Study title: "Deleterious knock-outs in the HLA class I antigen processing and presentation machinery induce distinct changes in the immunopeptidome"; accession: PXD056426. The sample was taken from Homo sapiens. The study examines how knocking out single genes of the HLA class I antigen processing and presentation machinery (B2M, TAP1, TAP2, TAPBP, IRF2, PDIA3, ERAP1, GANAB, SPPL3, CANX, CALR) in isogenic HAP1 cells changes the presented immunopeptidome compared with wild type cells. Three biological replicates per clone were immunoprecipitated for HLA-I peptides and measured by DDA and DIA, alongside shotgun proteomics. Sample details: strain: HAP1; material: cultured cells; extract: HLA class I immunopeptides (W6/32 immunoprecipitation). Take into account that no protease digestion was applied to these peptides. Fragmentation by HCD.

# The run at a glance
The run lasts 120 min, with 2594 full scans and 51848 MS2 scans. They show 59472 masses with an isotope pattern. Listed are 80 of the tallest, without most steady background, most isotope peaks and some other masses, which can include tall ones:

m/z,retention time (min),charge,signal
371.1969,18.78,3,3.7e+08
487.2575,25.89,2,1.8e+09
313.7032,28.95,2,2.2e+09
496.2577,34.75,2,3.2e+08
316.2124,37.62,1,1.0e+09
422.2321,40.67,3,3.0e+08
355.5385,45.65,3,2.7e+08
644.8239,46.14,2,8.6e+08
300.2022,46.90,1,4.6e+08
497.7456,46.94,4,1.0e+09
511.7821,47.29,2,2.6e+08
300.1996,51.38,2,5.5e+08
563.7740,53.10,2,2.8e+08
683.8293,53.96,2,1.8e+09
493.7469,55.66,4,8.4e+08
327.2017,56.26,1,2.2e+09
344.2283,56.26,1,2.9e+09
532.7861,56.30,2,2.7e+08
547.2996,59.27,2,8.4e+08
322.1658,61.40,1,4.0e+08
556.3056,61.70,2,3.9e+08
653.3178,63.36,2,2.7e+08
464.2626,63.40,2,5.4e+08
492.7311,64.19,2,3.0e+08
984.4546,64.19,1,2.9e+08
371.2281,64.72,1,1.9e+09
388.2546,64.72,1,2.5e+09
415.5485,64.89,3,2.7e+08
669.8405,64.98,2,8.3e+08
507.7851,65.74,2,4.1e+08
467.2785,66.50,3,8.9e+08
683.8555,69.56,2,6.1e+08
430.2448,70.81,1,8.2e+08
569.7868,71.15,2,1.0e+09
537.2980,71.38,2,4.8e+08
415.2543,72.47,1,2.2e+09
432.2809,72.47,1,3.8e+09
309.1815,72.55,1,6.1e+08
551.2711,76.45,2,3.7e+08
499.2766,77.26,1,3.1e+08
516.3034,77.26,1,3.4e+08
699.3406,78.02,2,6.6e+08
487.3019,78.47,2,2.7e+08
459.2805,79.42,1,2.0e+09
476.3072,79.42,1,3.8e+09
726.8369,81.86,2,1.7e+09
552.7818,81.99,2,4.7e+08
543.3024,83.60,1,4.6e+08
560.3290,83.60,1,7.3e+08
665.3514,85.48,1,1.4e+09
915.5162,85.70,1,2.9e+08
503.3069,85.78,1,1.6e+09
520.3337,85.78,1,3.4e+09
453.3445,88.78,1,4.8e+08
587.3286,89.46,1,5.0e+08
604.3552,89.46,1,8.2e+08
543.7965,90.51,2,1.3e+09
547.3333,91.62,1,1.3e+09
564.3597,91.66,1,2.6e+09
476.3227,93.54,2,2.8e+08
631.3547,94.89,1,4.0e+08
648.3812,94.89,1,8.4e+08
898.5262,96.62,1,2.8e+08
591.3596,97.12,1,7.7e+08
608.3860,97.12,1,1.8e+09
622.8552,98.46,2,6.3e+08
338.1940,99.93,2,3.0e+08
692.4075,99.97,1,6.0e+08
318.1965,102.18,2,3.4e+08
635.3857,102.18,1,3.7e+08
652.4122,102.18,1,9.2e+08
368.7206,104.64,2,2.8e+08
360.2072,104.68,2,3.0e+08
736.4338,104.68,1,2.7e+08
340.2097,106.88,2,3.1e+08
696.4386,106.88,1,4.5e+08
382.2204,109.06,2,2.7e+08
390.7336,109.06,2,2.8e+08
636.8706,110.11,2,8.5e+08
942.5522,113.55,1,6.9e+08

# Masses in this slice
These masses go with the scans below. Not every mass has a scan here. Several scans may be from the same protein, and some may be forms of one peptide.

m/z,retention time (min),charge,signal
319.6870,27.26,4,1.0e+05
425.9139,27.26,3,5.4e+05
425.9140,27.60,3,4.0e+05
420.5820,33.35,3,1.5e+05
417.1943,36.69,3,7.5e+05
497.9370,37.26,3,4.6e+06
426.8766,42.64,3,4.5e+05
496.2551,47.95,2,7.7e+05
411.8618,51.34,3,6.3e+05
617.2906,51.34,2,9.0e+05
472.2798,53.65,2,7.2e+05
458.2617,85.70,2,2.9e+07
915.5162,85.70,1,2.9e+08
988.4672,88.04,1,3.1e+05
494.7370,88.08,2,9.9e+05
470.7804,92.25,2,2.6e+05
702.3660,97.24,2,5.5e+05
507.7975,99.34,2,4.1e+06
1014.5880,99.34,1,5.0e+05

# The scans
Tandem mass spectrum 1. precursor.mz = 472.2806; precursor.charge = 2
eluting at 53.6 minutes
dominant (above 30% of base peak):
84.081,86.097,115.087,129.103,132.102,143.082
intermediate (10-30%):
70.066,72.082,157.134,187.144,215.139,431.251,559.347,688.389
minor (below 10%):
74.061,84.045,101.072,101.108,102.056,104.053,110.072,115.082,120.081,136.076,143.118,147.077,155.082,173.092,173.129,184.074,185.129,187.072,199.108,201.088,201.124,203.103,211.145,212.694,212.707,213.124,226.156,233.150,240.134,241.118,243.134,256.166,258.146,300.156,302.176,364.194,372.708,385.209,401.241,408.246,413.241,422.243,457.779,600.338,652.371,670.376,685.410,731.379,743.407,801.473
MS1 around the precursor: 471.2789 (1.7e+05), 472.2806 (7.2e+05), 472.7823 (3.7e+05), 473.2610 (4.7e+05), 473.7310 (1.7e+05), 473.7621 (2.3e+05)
Proposed peptide: AALEKPTTL [0.99]
From: Spectrin beta chain, erythrocytic (SPTB, P11277)
Explained peaks: imm(P) at 70.066; imm(T) at 74.061; imm(E-H2O) at 84.045; imm(K-NH3) at 84.081; imm(L/I) at 86.097; imm(K) at 101.108; imm(E) at 102.056; a2 at 115.087; y1 at 132.102; b2 at 143.082; int AL-CO at 157.134; int AL at 185.129; int PT at 199.108; int TT at 203.103; y2-H2O at 215.139; int KP at 226.156; y2 at 233.150; int EK-H2O at 240.134; int LE at 243.134; b3 at 256.166; int EK at 258.146; int PTT at 300.156; b4 at 385.209; y7²⁺ at 401.241; y4-H2O at 413.241; y4 at 431.251; y5 at 559.347; y6-H2O at 670.376; y6 at 688.389; y7 at 801.473

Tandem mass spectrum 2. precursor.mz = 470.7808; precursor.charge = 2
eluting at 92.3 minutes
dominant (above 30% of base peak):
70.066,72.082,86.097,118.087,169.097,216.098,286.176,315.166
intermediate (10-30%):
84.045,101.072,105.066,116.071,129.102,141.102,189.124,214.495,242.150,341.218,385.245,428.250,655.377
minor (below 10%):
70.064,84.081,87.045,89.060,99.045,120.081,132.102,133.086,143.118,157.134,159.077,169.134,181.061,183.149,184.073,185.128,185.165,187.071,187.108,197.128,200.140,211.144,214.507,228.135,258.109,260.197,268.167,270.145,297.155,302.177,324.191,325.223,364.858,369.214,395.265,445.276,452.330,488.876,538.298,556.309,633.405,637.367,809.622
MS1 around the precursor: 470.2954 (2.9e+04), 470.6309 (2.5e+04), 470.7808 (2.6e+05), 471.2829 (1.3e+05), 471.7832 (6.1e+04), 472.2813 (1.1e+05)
Proposed peptide: SQVLQVPAV [0.99]
From: Rap guanine nucleotide exchange factor 6 (RAPGEF6, Q8TEU7)
Explained peaks: imm(P) at 70.066; imm(V) at 72.082; imm(Q-NH3) at 84.045; imm(L/I) at 86.097; imm(Q) at 101.072; y1 at 118.087; int PA-CO at 141.102; int PA at 169.097; int VP-CO at 169.134; y2 at 189.124; int VP at 197.128; int QV-CO at 200.140; b2 at 216.098; int QV at 228.135; int LQ at 242.150; y3-H2O at 268.167; y3 at 286.176; b3-H2O at 297.155; b3 at 315.166; int QVL at 341.218; y4 at 385.245; b4 at 428.250; b5-H2O at 538.298; b5 at 556.309; b6-H2O at 637.367; b6 at 655.377

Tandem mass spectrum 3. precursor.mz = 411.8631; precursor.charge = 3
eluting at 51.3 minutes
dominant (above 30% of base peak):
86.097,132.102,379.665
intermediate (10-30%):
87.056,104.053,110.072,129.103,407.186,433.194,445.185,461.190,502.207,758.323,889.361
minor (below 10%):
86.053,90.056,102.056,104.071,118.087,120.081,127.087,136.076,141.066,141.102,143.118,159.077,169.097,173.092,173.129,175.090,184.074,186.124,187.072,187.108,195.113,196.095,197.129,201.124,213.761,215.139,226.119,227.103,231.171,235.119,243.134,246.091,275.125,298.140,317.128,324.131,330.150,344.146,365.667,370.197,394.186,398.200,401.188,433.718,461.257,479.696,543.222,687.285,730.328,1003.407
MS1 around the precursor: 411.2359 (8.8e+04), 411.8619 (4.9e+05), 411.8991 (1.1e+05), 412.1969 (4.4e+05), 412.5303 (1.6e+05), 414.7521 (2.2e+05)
Proposed peptide: GEHHPEAMNVL [0.99]
From: Zinc finger protein 462 (ZNF462, Q96JM2)
Explained peaks: imm(L/I) at 86.097; imm(N) at 87.056; imm(E) at 102.056; imm(M) at 104.053; imm(H) at 110.072; y1 at 132.102; a2 at 159.077; b2 at 187.072; int PE at 227.103; y2 at 231.171; int HP at 235.119; int MN at 246.091; int HH at 275.125; int PEA at 298.140; int AMN at 317.128; b3 at 324.131; b6²⁺ at 344.146; b7²⁺ at 379.665; a4 at 433.194; b8²⁺ at 445.185; b4 at 461.190; b9²⁺ at 502.207; b10-NH3²⁺ at 543.222; b6 at 687.285; a7 at 730.328; b7 at 758.323; b8 at 889.361; b9 at 1003.407

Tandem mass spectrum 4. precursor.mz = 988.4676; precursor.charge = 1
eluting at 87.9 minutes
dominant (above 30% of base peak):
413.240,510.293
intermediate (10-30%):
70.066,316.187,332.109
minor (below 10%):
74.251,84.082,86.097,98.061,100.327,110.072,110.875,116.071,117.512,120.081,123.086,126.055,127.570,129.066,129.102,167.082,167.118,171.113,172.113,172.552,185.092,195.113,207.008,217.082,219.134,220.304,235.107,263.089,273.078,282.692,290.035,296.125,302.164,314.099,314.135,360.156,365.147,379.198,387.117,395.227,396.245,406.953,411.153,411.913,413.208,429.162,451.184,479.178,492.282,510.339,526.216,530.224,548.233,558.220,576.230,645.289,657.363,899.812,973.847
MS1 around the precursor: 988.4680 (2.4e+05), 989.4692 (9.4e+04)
Proposed peptide: SEDFPPPSL [0.99]
From: TSC22 domain family protein 1 (TSC22D1, Q15714)
Explained peaks: imm(P) at 70.066; imm(L/I) at 86.097; imm(F) at 120.081; int PS-H2O at 167.082; int PP-CO at 167.118; int PS at 185.092; int PP at 195.113; b2 at 217.082; y2 at 219.134; y3 at 316.187; b3 at 332.109; int DFP at 360.156; int PPPS at 379.198; y4-H2O at 395.227; y4 at 413.240; a4 at 451.184; b4 at 479.178; y5-H2O at 492.282; y5 at 510.293; a5 at 548.233; b5-H2O at 558.220; b5 at 576.230; y6 at 657.363

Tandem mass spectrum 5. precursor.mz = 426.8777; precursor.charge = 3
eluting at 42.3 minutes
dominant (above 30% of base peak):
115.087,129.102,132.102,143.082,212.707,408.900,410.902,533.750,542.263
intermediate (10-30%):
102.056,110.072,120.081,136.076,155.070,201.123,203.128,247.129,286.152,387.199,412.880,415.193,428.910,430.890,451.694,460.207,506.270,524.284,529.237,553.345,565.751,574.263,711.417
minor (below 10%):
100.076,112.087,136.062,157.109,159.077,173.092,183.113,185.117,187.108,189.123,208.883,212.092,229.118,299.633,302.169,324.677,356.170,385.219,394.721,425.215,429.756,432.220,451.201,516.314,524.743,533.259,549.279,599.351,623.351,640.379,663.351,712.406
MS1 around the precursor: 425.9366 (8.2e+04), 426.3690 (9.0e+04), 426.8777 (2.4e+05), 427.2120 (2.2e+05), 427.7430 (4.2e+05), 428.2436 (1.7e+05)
Proposed peptide: REENSM(+15.99)RLDL [0.99]
From: Leucine-rich repeat protein SHOC-2 (SHOC2, Q9UQ13)
Explained peaks: imm(E) at 102.056; imm(R-NH3) at 112.087; y1 at 132.102; y2-H2O at 229.118; y2 at 247.129; b2 at 286.152; b5-H2O²⁺ at 299.633; int RLD at 385.219; a3 at 387.199; b3 at 415.193; b7-H2O²⁺ at 451.201; b7-NH3²⁺ at 451.694; b7²⁺ at 460.207; y4 at 516.314; b4 at 529.237; b9-NH3²⁺ at 565.751; b9²⁺ at 574.263; y5-CH4SO at 599.351; y5 at 663.351

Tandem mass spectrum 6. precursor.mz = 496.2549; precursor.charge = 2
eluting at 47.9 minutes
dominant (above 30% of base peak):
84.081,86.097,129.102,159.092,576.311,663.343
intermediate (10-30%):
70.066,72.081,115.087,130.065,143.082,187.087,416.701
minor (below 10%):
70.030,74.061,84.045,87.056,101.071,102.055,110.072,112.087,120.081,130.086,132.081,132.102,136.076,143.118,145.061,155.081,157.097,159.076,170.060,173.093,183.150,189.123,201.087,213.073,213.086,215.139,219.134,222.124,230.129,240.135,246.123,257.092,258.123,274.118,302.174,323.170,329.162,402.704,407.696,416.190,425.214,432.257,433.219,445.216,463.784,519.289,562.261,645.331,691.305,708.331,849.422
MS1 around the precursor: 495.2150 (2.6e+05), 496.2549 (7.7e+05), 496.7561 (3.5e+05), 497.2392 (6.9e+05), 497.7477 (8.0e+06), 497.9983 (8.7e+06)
Proposed peptide: AAWSGSGRSL [0.99]
From: Essential MCU regulator, mitochondrial (SMDT1, Q9H4I9)
Explained peaks: imm(L/I) at 86.097; imm(R-NH3) at 112.087; a2 at 115.087; y1 at 132.102; b2 at 143.082; int SG at 145.061; imm(W) at 159.092; y2 at 219.134; int AW-CO at 230.129; int WS-CO at 246.123; int AW at 258.123; int WS at 274.118; y7-H2O²⁺ at 323.170; b3 at 329.162; b4 at 416.190; y8-NH3²⁺ at 416.701; y8²⁺ at 425.214; y4 at 432.257; y5 at 519.289; y6 at 576.311; y7-H2O at 645.331; y7 at 663.343; y8 at 849.422

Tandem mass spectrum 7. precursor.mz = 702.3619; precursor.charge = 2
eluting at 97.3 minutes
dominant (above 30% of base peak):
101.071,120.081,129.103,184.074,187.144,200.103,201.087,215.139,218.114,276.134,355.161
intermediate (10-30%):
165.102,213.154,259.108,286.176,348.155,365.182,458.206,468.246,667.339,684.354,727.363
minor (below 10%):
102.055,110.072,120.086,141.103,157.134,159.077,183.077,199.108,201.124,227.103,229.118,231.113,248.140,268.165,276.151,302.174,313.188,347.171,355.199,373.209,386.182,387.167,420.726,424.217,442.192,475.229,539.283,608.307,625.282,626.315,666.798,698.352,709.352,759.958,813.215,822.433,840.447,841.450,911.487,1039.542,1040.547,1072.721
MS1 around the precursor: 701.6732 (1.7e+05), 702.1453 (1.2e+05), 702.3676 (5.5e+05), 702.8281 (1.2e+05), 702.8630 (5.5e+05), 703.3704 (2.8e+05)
Proposed peptide: TLASPEQLAQFQA [0.99]
From: TSC22 domain family protein 1 (TSC22D1, Q15714)
Explained peaks: imm(Q) at 101.071; imm(E) at 102.055; imm(F) at 120.081; int AS at 159.077; a2 at 187.144; int PE-CO at 199.108; y2-H2O at 200.103; y2-NH3 at 201.087; b2 at 215.139; y2 at 218.114; int PE at 227.103; int QF-CO at 248.140; b3-H2O at 268.165; int QF at 276.134; b3 at 286.176; int QLA at 313.188; y3-H2O at 347.171; y3-NH3 at 348.155; int PEQ at 355.161; b4-H2O at 355.199; y3 at 365.182; b4 at 373.209; int SPEQ at 442.192; int PEQL at 468.246; y4-H2O at 475.229; int PEQLA at 539.283; int PEQLAQ at 667.339; b7-H2O at 709.352; b7 at 727.363; b8-H2O at 822.433; b8 at 840.447; b9 at 911.487; b10 at 1039.542; b10+i at 1040.547

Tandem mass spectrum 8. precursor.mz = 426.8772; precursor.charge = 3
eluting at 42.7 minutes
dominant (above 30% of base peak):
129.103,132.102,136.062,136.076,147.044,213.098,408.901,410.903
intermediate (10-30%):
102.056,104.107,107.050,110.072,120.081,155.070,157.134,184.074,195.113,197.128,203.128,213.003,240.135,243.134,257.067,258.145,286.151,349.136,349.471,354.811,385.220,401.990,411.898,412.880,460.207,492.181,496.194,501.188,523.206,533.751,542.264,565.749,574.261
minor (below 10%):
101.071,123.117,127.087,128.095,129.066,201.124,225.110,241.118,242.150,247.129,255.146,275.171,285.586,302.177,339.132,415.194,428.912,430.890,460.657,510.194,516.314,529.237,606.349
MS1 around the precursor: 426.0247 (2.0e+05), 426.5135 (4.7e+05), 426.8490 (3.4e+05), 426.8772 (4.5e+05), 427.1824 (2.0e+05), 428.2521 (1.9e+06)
The same precursor as scan 5 and at about the same time. Shared peaks include that scan's b2, b3, b4, b7²⁺, b9²⁺, y1, y2 and y4.
Proposed peptide: REENSM(+15.99)RLDL [0.90]
From: Leucine-rich repeat protein SHOC-2 (SHOC2, Q9UQ13)
Explained peaks: imm(E) at 102.056; y1 at 132.102; y2 at 247.129; b2 at 286.151; b3 at 415.194; b7²⁺ at 460.207; y4 at 516.314; b4 at 529.237; b9-NH3²⁺ at 565.749; b9²⁺ at 574.261

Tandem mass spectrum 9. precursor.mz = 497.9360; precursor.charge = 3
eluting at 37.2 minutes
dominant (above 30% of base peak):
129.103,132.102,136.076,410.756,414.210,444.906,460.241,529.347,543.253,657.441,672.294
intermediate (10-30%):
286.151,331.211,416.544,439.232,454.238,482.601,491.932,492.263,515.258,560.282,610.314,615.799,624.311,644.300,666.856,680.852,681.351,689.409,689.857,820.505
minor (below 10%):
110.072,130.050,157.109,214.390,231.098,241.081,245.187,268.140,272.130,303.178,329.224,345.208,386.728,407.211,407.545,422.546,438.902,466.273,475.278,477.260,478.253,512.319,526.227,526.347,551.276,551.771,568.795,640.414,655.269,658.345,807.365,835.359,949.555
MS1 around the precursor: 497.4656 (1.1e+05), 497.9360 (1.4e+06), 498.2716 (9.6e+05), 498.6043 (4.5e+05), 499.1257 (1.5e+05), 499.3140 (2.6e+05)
Proposed peptide: REQEEYKRQLL [0.99]
From: Mitogen-activated protein kinase kinase kinase kinase 4 (MAP4K4, O95819)
Explained peaks: y1 at 132.102; imm(Y) at 136.076; y2 at 245.187; b2-H2O at 268.140; b4²⁺ at 272.130; b2 at 286.151; y5²⁺ at 329.224; y6²⁺ at 410.756; b3 at 414.210; y7-H2O²⁺ at 466.273; y7²⁺ at 475.278; p-H2O³⁺ at 491.932; p-NH3³⁺ at 492.263; y4-NH3 at 512.319; a4 at 515.258; b4-NH3 at 526.227; int KRQL at 526.347; y4 at 529.347; b4 at 543.253; b8-H2O²⁺ at 551.276; b8-NH3²⁺ at 551.771; b8²⁺ at 560.282; b9-NH3²⁺ at 615.799; b9²⁺ at 624.311; y5-NH3 at 640.414; a5 at 644.300; b5-NH3 at 655.269; y5 at 657.441; b5 at 672.294; b10²⁺ at 680.852; b10²⁺+i at 681.351; a6 at 807.365; y6 at 820.505; b6 at 835.359; y7 at 949.555

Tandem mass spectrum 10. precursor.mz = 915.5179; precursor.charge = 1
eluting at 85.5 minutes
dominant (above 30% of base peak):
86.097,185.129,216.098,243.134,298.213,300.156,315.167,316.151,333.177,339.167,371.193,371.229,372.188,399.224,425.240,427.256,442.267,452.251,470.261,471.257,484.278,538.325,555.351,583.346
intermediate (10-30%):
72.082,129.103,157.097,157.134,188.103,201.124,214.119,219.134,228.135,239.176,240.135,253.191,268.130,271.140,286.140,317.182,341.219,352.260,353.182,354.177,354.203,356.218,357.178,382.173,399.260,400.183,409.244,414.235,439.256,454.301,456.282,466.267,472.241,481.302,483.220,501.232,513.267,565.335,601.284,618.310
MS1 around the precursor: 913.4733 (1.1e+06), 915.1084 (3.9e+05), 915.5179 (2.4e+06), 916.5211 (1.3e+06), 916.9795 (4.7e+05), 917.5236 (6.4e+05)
Proposed peptide: ALLEGVNTV [0.99]
From: Developmental pluripotency-associated protein 4 (DPPA4, Q7L190)
Explained peaks: imm(V) at 72.082; imm(L/I) at 86.097; a2 at 157.134; b2 at 185.129; y2-H2O at 201.124; y2 at 219.134; int EGV-H2O at 268.130; int GVN at 271.140; int EGV at 286.140; b3 at 298.213; int LEG at 300.156; y3-H2O at 315.167; y3 at 333.177; int LLE at 356.218; int GVNT at 372.188; int LEGV at 399.224; a4 at 399.260; int EGVN at 400.183; b4-H2O at 409.244; y4-H2O at 414.235; b4 at 427.256; a5 at 456.282; b5-H2O at 466.267; y5-H2O at 471.257; y5-NH3 at 472.241; b5 at 484.278; a6 at 555.351; b6-H2O at 565.335; b6 at 583.346; y6-NH3 at 601.284; y6 at 618.310

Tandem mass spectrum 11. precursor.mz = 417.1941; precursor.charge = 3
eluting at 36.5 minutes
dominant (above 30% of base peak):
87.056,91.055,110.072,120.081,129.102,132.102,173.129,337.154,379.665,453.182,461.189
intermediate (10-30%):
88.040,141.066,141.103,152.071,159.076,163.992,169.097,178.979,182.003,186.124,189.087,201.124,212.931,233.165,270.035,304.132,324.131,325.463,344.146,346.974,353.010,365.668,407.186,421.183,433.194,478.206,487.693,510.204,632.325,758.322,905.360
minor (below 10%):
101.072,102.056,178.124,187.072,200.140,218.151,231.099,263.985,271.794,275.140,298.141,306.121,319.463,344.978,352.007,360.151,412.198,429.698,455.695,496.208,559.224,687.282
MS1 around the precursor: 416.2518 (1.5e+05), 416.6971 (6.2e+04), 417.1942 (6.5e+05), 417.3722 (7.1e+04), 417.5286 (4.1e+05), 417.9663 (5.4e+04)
Compared with scan 3, this peptide measures about 15.99 Da heavier. The peaks in common include scan 3's b2, b3, b4, b6, b6²⁺, b7, b7²⁺ and y1. Moved by the same mass, divided by the ion's charge: scan 3's b8 to 905.360, b8²⁺ to 453.182, b9²⁺ to 510.204.
Proposed peptide: GEHHPEAM(+15.99)NVL [0.99]
From: Zinc finger protein 462 (ZNF462, Q96JM2)
Explained peaks: imm(N) at 87.056; imm(E) at 102.056; imm(H) at 110.072; y1 at 132.102; a2 at 159.076; b2 at 187.072; b4²⁺ at 231.099; int PEA at 298.141; b3-H2O at 306.121; b3 at 324.131; b6²⁺ at 344.146; b7²⁺ at 379.665; a4 at 433.194; b8²⁺ at 453.182; b4 at 461.189; b9²⁺ at 510.204; b6 at 687.282; b7 at 758.322; b8 at 905.360

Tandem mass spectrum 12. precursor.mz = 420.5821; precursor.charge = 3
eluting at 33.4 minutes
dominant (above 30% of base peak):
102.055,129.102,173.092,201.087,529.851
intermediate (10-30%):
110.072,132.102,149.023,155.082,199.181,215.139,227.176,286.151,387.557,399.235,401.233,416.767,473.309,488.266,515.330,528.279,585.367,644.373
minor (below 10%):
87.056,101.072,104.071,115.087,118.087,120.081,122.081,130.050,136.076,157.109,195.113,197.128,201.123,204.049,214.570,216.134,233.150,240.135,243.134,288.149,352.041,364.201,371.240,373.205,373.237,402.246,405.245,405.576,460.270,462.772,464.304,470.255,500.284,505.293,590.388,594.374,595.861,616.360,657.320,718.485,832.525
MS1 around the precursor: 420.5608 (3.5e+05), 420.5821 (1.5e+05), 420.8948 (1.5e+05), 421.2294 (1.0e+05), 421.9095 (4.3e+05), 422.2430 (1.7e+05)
Proposed peptide: RMISKEIRQV [0.99]
From: Rap guanine nucleotide exchange factor 6 (RAPGEF6, Q8TEU7)
Explained peaks: imm(Q) at 101.072; imm(E) at 102.055; y1 at 118.087; b3²⁺ at 201.123; b2 at 288.149; b6-H2O²⁺ at 364.201; b6²⁺ at 373.205; a3 at 373.237; b3 at 401.233; y3 at 402.246; a4 at 460.270; b4-H2O at 470.255; b4 at 488.266; y4 at 515.330; b5 at 616.360; y5 at 644.373

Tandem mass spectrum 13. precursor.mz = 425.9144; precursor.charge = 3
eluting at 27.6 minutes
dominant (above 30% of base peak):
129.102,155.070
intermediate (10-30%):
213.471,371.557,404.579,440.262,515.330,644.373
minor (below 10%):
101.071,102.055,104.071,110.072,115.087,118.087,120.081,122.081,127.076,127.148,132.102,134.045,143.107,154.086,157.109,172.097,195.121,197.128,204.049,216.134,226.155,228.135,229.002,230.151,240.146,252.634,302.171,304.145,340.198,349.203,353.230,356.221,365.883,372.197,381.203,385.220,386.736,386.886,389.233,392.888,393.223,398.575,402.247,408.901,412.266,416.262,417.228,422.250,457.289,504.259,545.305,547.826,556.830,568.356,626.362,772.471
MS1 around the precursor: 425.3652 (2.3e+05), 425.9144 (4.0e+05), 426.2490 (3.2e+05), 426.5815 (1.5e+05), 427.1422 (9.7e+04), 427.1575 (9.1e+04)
Compared with scan 12, the neutral mass is about 16.00 Da heavier. Shared peaks include that scan's y1, y3, y4 and y5. Shifted by that mass, divided by the ion's charge: that scan's b2 to 304.145, b3 to 417.228, b4 to 504.259, b6²⁺ to 381.203.
Proposed peptide: RM(+15.99)ISKEIRQV [0.99]
From: Rap guanine nucleotide exchange factor 6 (RAPGEF6, Q8TEU7)
Explained peaks: imm(Q) at 101.071; imm(E) at 102.055; y1 at 118.087; y2-H2O at 228.135; b2-CH4SO at 240.146; b4²⁺ at 252.634; b2 at 304.145; b3-CH4SO at 353.230; b6-H2O²⁺ at 372.197; b6²⁺ at 381.203; y3-NH3 at 385.220; y6²⁺ at 386.736; a3 at 389.233; y3 at 402.247; p-CH4SO³⁺ at 404.579; b3 at 417.228; b4-CH4SO at 440.262; b4 at 504.259; y4 at 515.330; b5-CH4SO at 568.356; y5-H2O at 626.362; y5 at 644.373; y6 at 772.471

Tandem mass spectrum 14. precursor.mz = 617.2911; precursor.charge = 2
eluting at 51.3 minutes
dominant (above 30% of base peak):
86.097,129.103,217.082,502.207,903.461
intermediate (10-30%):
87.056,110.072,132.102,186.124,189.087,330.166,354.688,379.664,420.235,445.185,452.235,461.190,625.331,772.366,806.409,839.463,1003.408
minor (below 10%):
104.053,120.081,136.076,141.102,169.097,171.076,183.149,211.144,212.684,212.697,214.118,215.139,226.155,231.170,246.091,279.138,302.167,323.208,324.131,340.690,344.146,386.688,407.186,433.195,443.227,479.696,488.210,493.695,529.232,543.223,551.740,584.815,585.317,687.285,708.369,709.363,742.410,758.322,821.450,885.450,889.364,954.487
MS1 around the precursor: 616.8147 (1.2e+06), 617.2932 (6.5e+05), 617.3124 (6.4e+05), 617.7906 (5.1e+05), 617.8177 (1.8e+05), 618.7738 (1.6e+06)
Same neutral mass as scan 3, in a different charge state and at about the same time. Recurring here: scan 3's b7, b7²⁺, b8, b8²⁺, b9, b9²⁺, y1 and y2.
Proposed peptide: GEHHPEAMNVL [0.99]
From: Zinc finger protein 462 (ZNF462, Q96JM2)
Explained peaks: imm(L/I) at 86.097; imm(N) at 87.056; imm(M) at 104.053; imm(H) at 110.072; y1 at 132.102; y2 at 231.170; b3 at 324.131; b6²⁺ at 344.146; b7²⁺ at 379.664; a4 at 433.195; b8²⁺ at 445.185; b4 at 461.190; b9-NH3²⁺ at 493.695; b9²⁺ at 502.207; b10-NH3²⁺ at 543.223; b10²⁺ at 551.740; b6 at 687.285; b7 at 758.322; b8 at 889.364; b9 at 1003.408

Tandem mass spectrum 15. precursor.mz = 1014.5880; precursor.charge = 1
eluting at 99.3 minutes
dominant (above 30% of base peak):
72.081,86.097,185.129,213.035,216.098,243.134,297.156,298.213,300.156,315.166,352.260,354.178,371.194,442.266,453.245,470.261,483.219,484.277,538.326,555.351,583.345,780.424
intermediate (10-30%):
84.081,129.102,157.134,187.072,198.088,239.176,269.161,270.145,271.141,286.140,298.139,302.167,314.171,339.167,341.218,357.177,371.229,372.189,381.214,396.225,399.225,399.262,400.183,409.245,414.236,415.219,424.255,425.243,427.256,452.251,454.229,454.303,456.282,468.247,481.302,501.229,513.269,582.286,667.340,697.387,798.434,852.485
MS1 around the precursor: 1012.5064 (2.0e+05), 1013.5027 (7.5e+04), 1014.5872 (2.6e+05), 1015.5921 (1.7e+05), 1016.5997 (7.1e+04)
Relative to scan 10, this peptide measures about 99.07 Da heavier. The peaks in common include scan 10's b2, b3, b4, b5 and b6.
Proposed peptide: ALLEGVNTVV [0.99]
From: Developmental pluripotency-associated protein 4 (DPPA4, Q7L190)
Explained peaks: imm(V) at 72.081; imm(L/I) at 86.097; a2 at 157.134; b2 at 185.129; int GVN at 271.141; int EGV at 286.140; int VNT-H2O at 297.156; b3 at 298.213; int LEG at 300.156; int VNT at 315.166; int GVNT at 372.189; int LEGV at 399.225; a4 at 399.262; int EGVN at 400.183; y4-H2O at 414.236; b4 at 427.256; a5 at 456.282; b5 at 484.277; a6 at 555.351; b6 at 583.345; b7 at 697.387; b8-H2O at 780.424; b8 at 798.434

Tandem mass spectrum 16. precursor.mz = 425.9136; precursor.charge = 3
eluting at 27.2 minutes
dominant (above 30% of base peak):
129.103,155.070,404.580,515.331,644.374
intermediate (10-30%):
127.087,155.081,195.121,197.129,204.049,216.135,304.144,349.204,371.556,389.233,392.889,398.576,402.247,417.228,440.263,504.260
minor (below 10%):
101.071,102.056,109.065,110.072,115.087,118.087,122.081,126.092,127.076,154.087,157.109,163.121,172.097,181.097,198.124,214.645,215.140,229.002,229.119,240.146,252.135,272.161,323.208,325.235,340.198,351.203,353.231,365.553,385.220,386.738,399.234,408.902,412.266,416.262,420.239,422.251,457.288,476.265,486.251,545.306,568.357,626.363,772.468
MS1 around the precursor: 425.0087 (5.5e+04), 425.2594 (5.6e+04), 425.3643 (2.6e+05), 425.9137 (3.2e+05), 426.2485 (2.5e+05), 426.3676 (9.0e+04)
The same precursor as scan 13 and at about the same time. Shared peaks include scan 13's b3, b4, y1, y3, y4, y5, y6 and y6²⁺.
Proposed peptide: RM(+15.99)ISKEIRQV [0.99]
From: Rap guanine nucleotide exchange factor 6 (RAPGEF6, Q8TEU7)
Explained peaks: imm(Q) at 101.071; imm(E) at 102.056; y1 at 118.087; y2-NH3 at 229.119; b2-CH4SO at 240.146; b2 at 304.144; b3-CH4SO at 353.231; y3-NH3 at 385.220; y6²⁺ at 386.738; a3 at 389.233; int EIR at 399.234; y3 at 402.247; p-CH4SO³⁺ at 404.580; b3 at 417.228; p-NH3³⁺ at 420.239; b4-CH4SO at 440.263; a4 at 476.265; b4-H2O at 486.251; b4 at 504.260; y4 at 515.331; b5-CH4SO at 568.357; y5-H2O at 626.363; y5 at 644.374; y6 at 772.468

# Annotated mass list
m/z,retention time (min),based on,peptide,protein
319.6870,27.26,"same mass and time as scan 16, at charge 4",RM(+15.99)ISKEIRQV,RAPGEF6
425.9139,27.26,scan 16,RM(+15.99)ISKEIRQV,RAPGEF6
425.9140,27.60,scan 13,RM(+15.99)ISKEIRQV,RAPGEF6
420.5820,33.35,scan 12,RMISKEIRQV,RAPGEF6
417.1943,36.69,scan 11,GEHHPEAM(+15.99)NVL,ZNF462
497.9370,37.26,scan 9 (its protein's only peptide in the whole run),REQEEYKRQLL,MAP4K4 (rests on one peptide)
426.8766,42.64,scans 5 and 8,REENSM(+15.99)RLDL,SHOC2
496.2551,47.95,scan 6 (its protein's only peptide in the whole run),AAWSGSGRSL,SMDT1 (rests on one peptide)
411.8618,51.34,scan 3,GEHHPEAMNVL,ZNF462
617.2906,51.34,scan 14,GEHHPEAMNVL,ZNF462
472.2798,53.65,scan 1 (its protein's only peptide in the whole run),AALEKPTTL,SPTB (rests on one peptide)
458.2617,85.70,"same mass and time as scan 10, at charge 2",ALLEGVNTV,DPPA4
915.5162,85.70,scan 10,ALLEGVNTV,DPPA4
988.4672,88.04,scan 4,SEDFPPPSL,TSC22D1
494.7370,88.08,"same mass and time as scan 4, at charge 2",SEDFPPPSL,TSC22D1
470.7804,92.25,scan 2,SQVLQVPAV,RAPGEF6
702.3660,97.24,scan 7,TLASPEQLAQFQA,TSC22D1
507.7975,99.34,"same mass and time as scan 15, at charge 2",ALLEGVNTVV,DPPA4
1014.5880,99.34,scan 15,ALLEGVNTVV,DPPA4

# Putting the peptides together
- Scans 2, 12, 13 and 16: 2 peptides of Rap guanine nucleotide exchange factor 6 (RAPGEF6, Q8TEU7). These scans cover residues 1041-1050 and 1179-1187 of its 1601 residues.
- Scans 4 and 7: 2 peptides of TSC22 domain family protein 1 (TSC22D1, Q15714). These scans cover residues 55-63 and 1029-1041 of its 1073 residues.
- Scans 10 and 15: 2 peptides of Developmental pluripotency-associated protein 4 (DPPA4, Q7L190). These scans cover residues 184-193 of its 304 residues.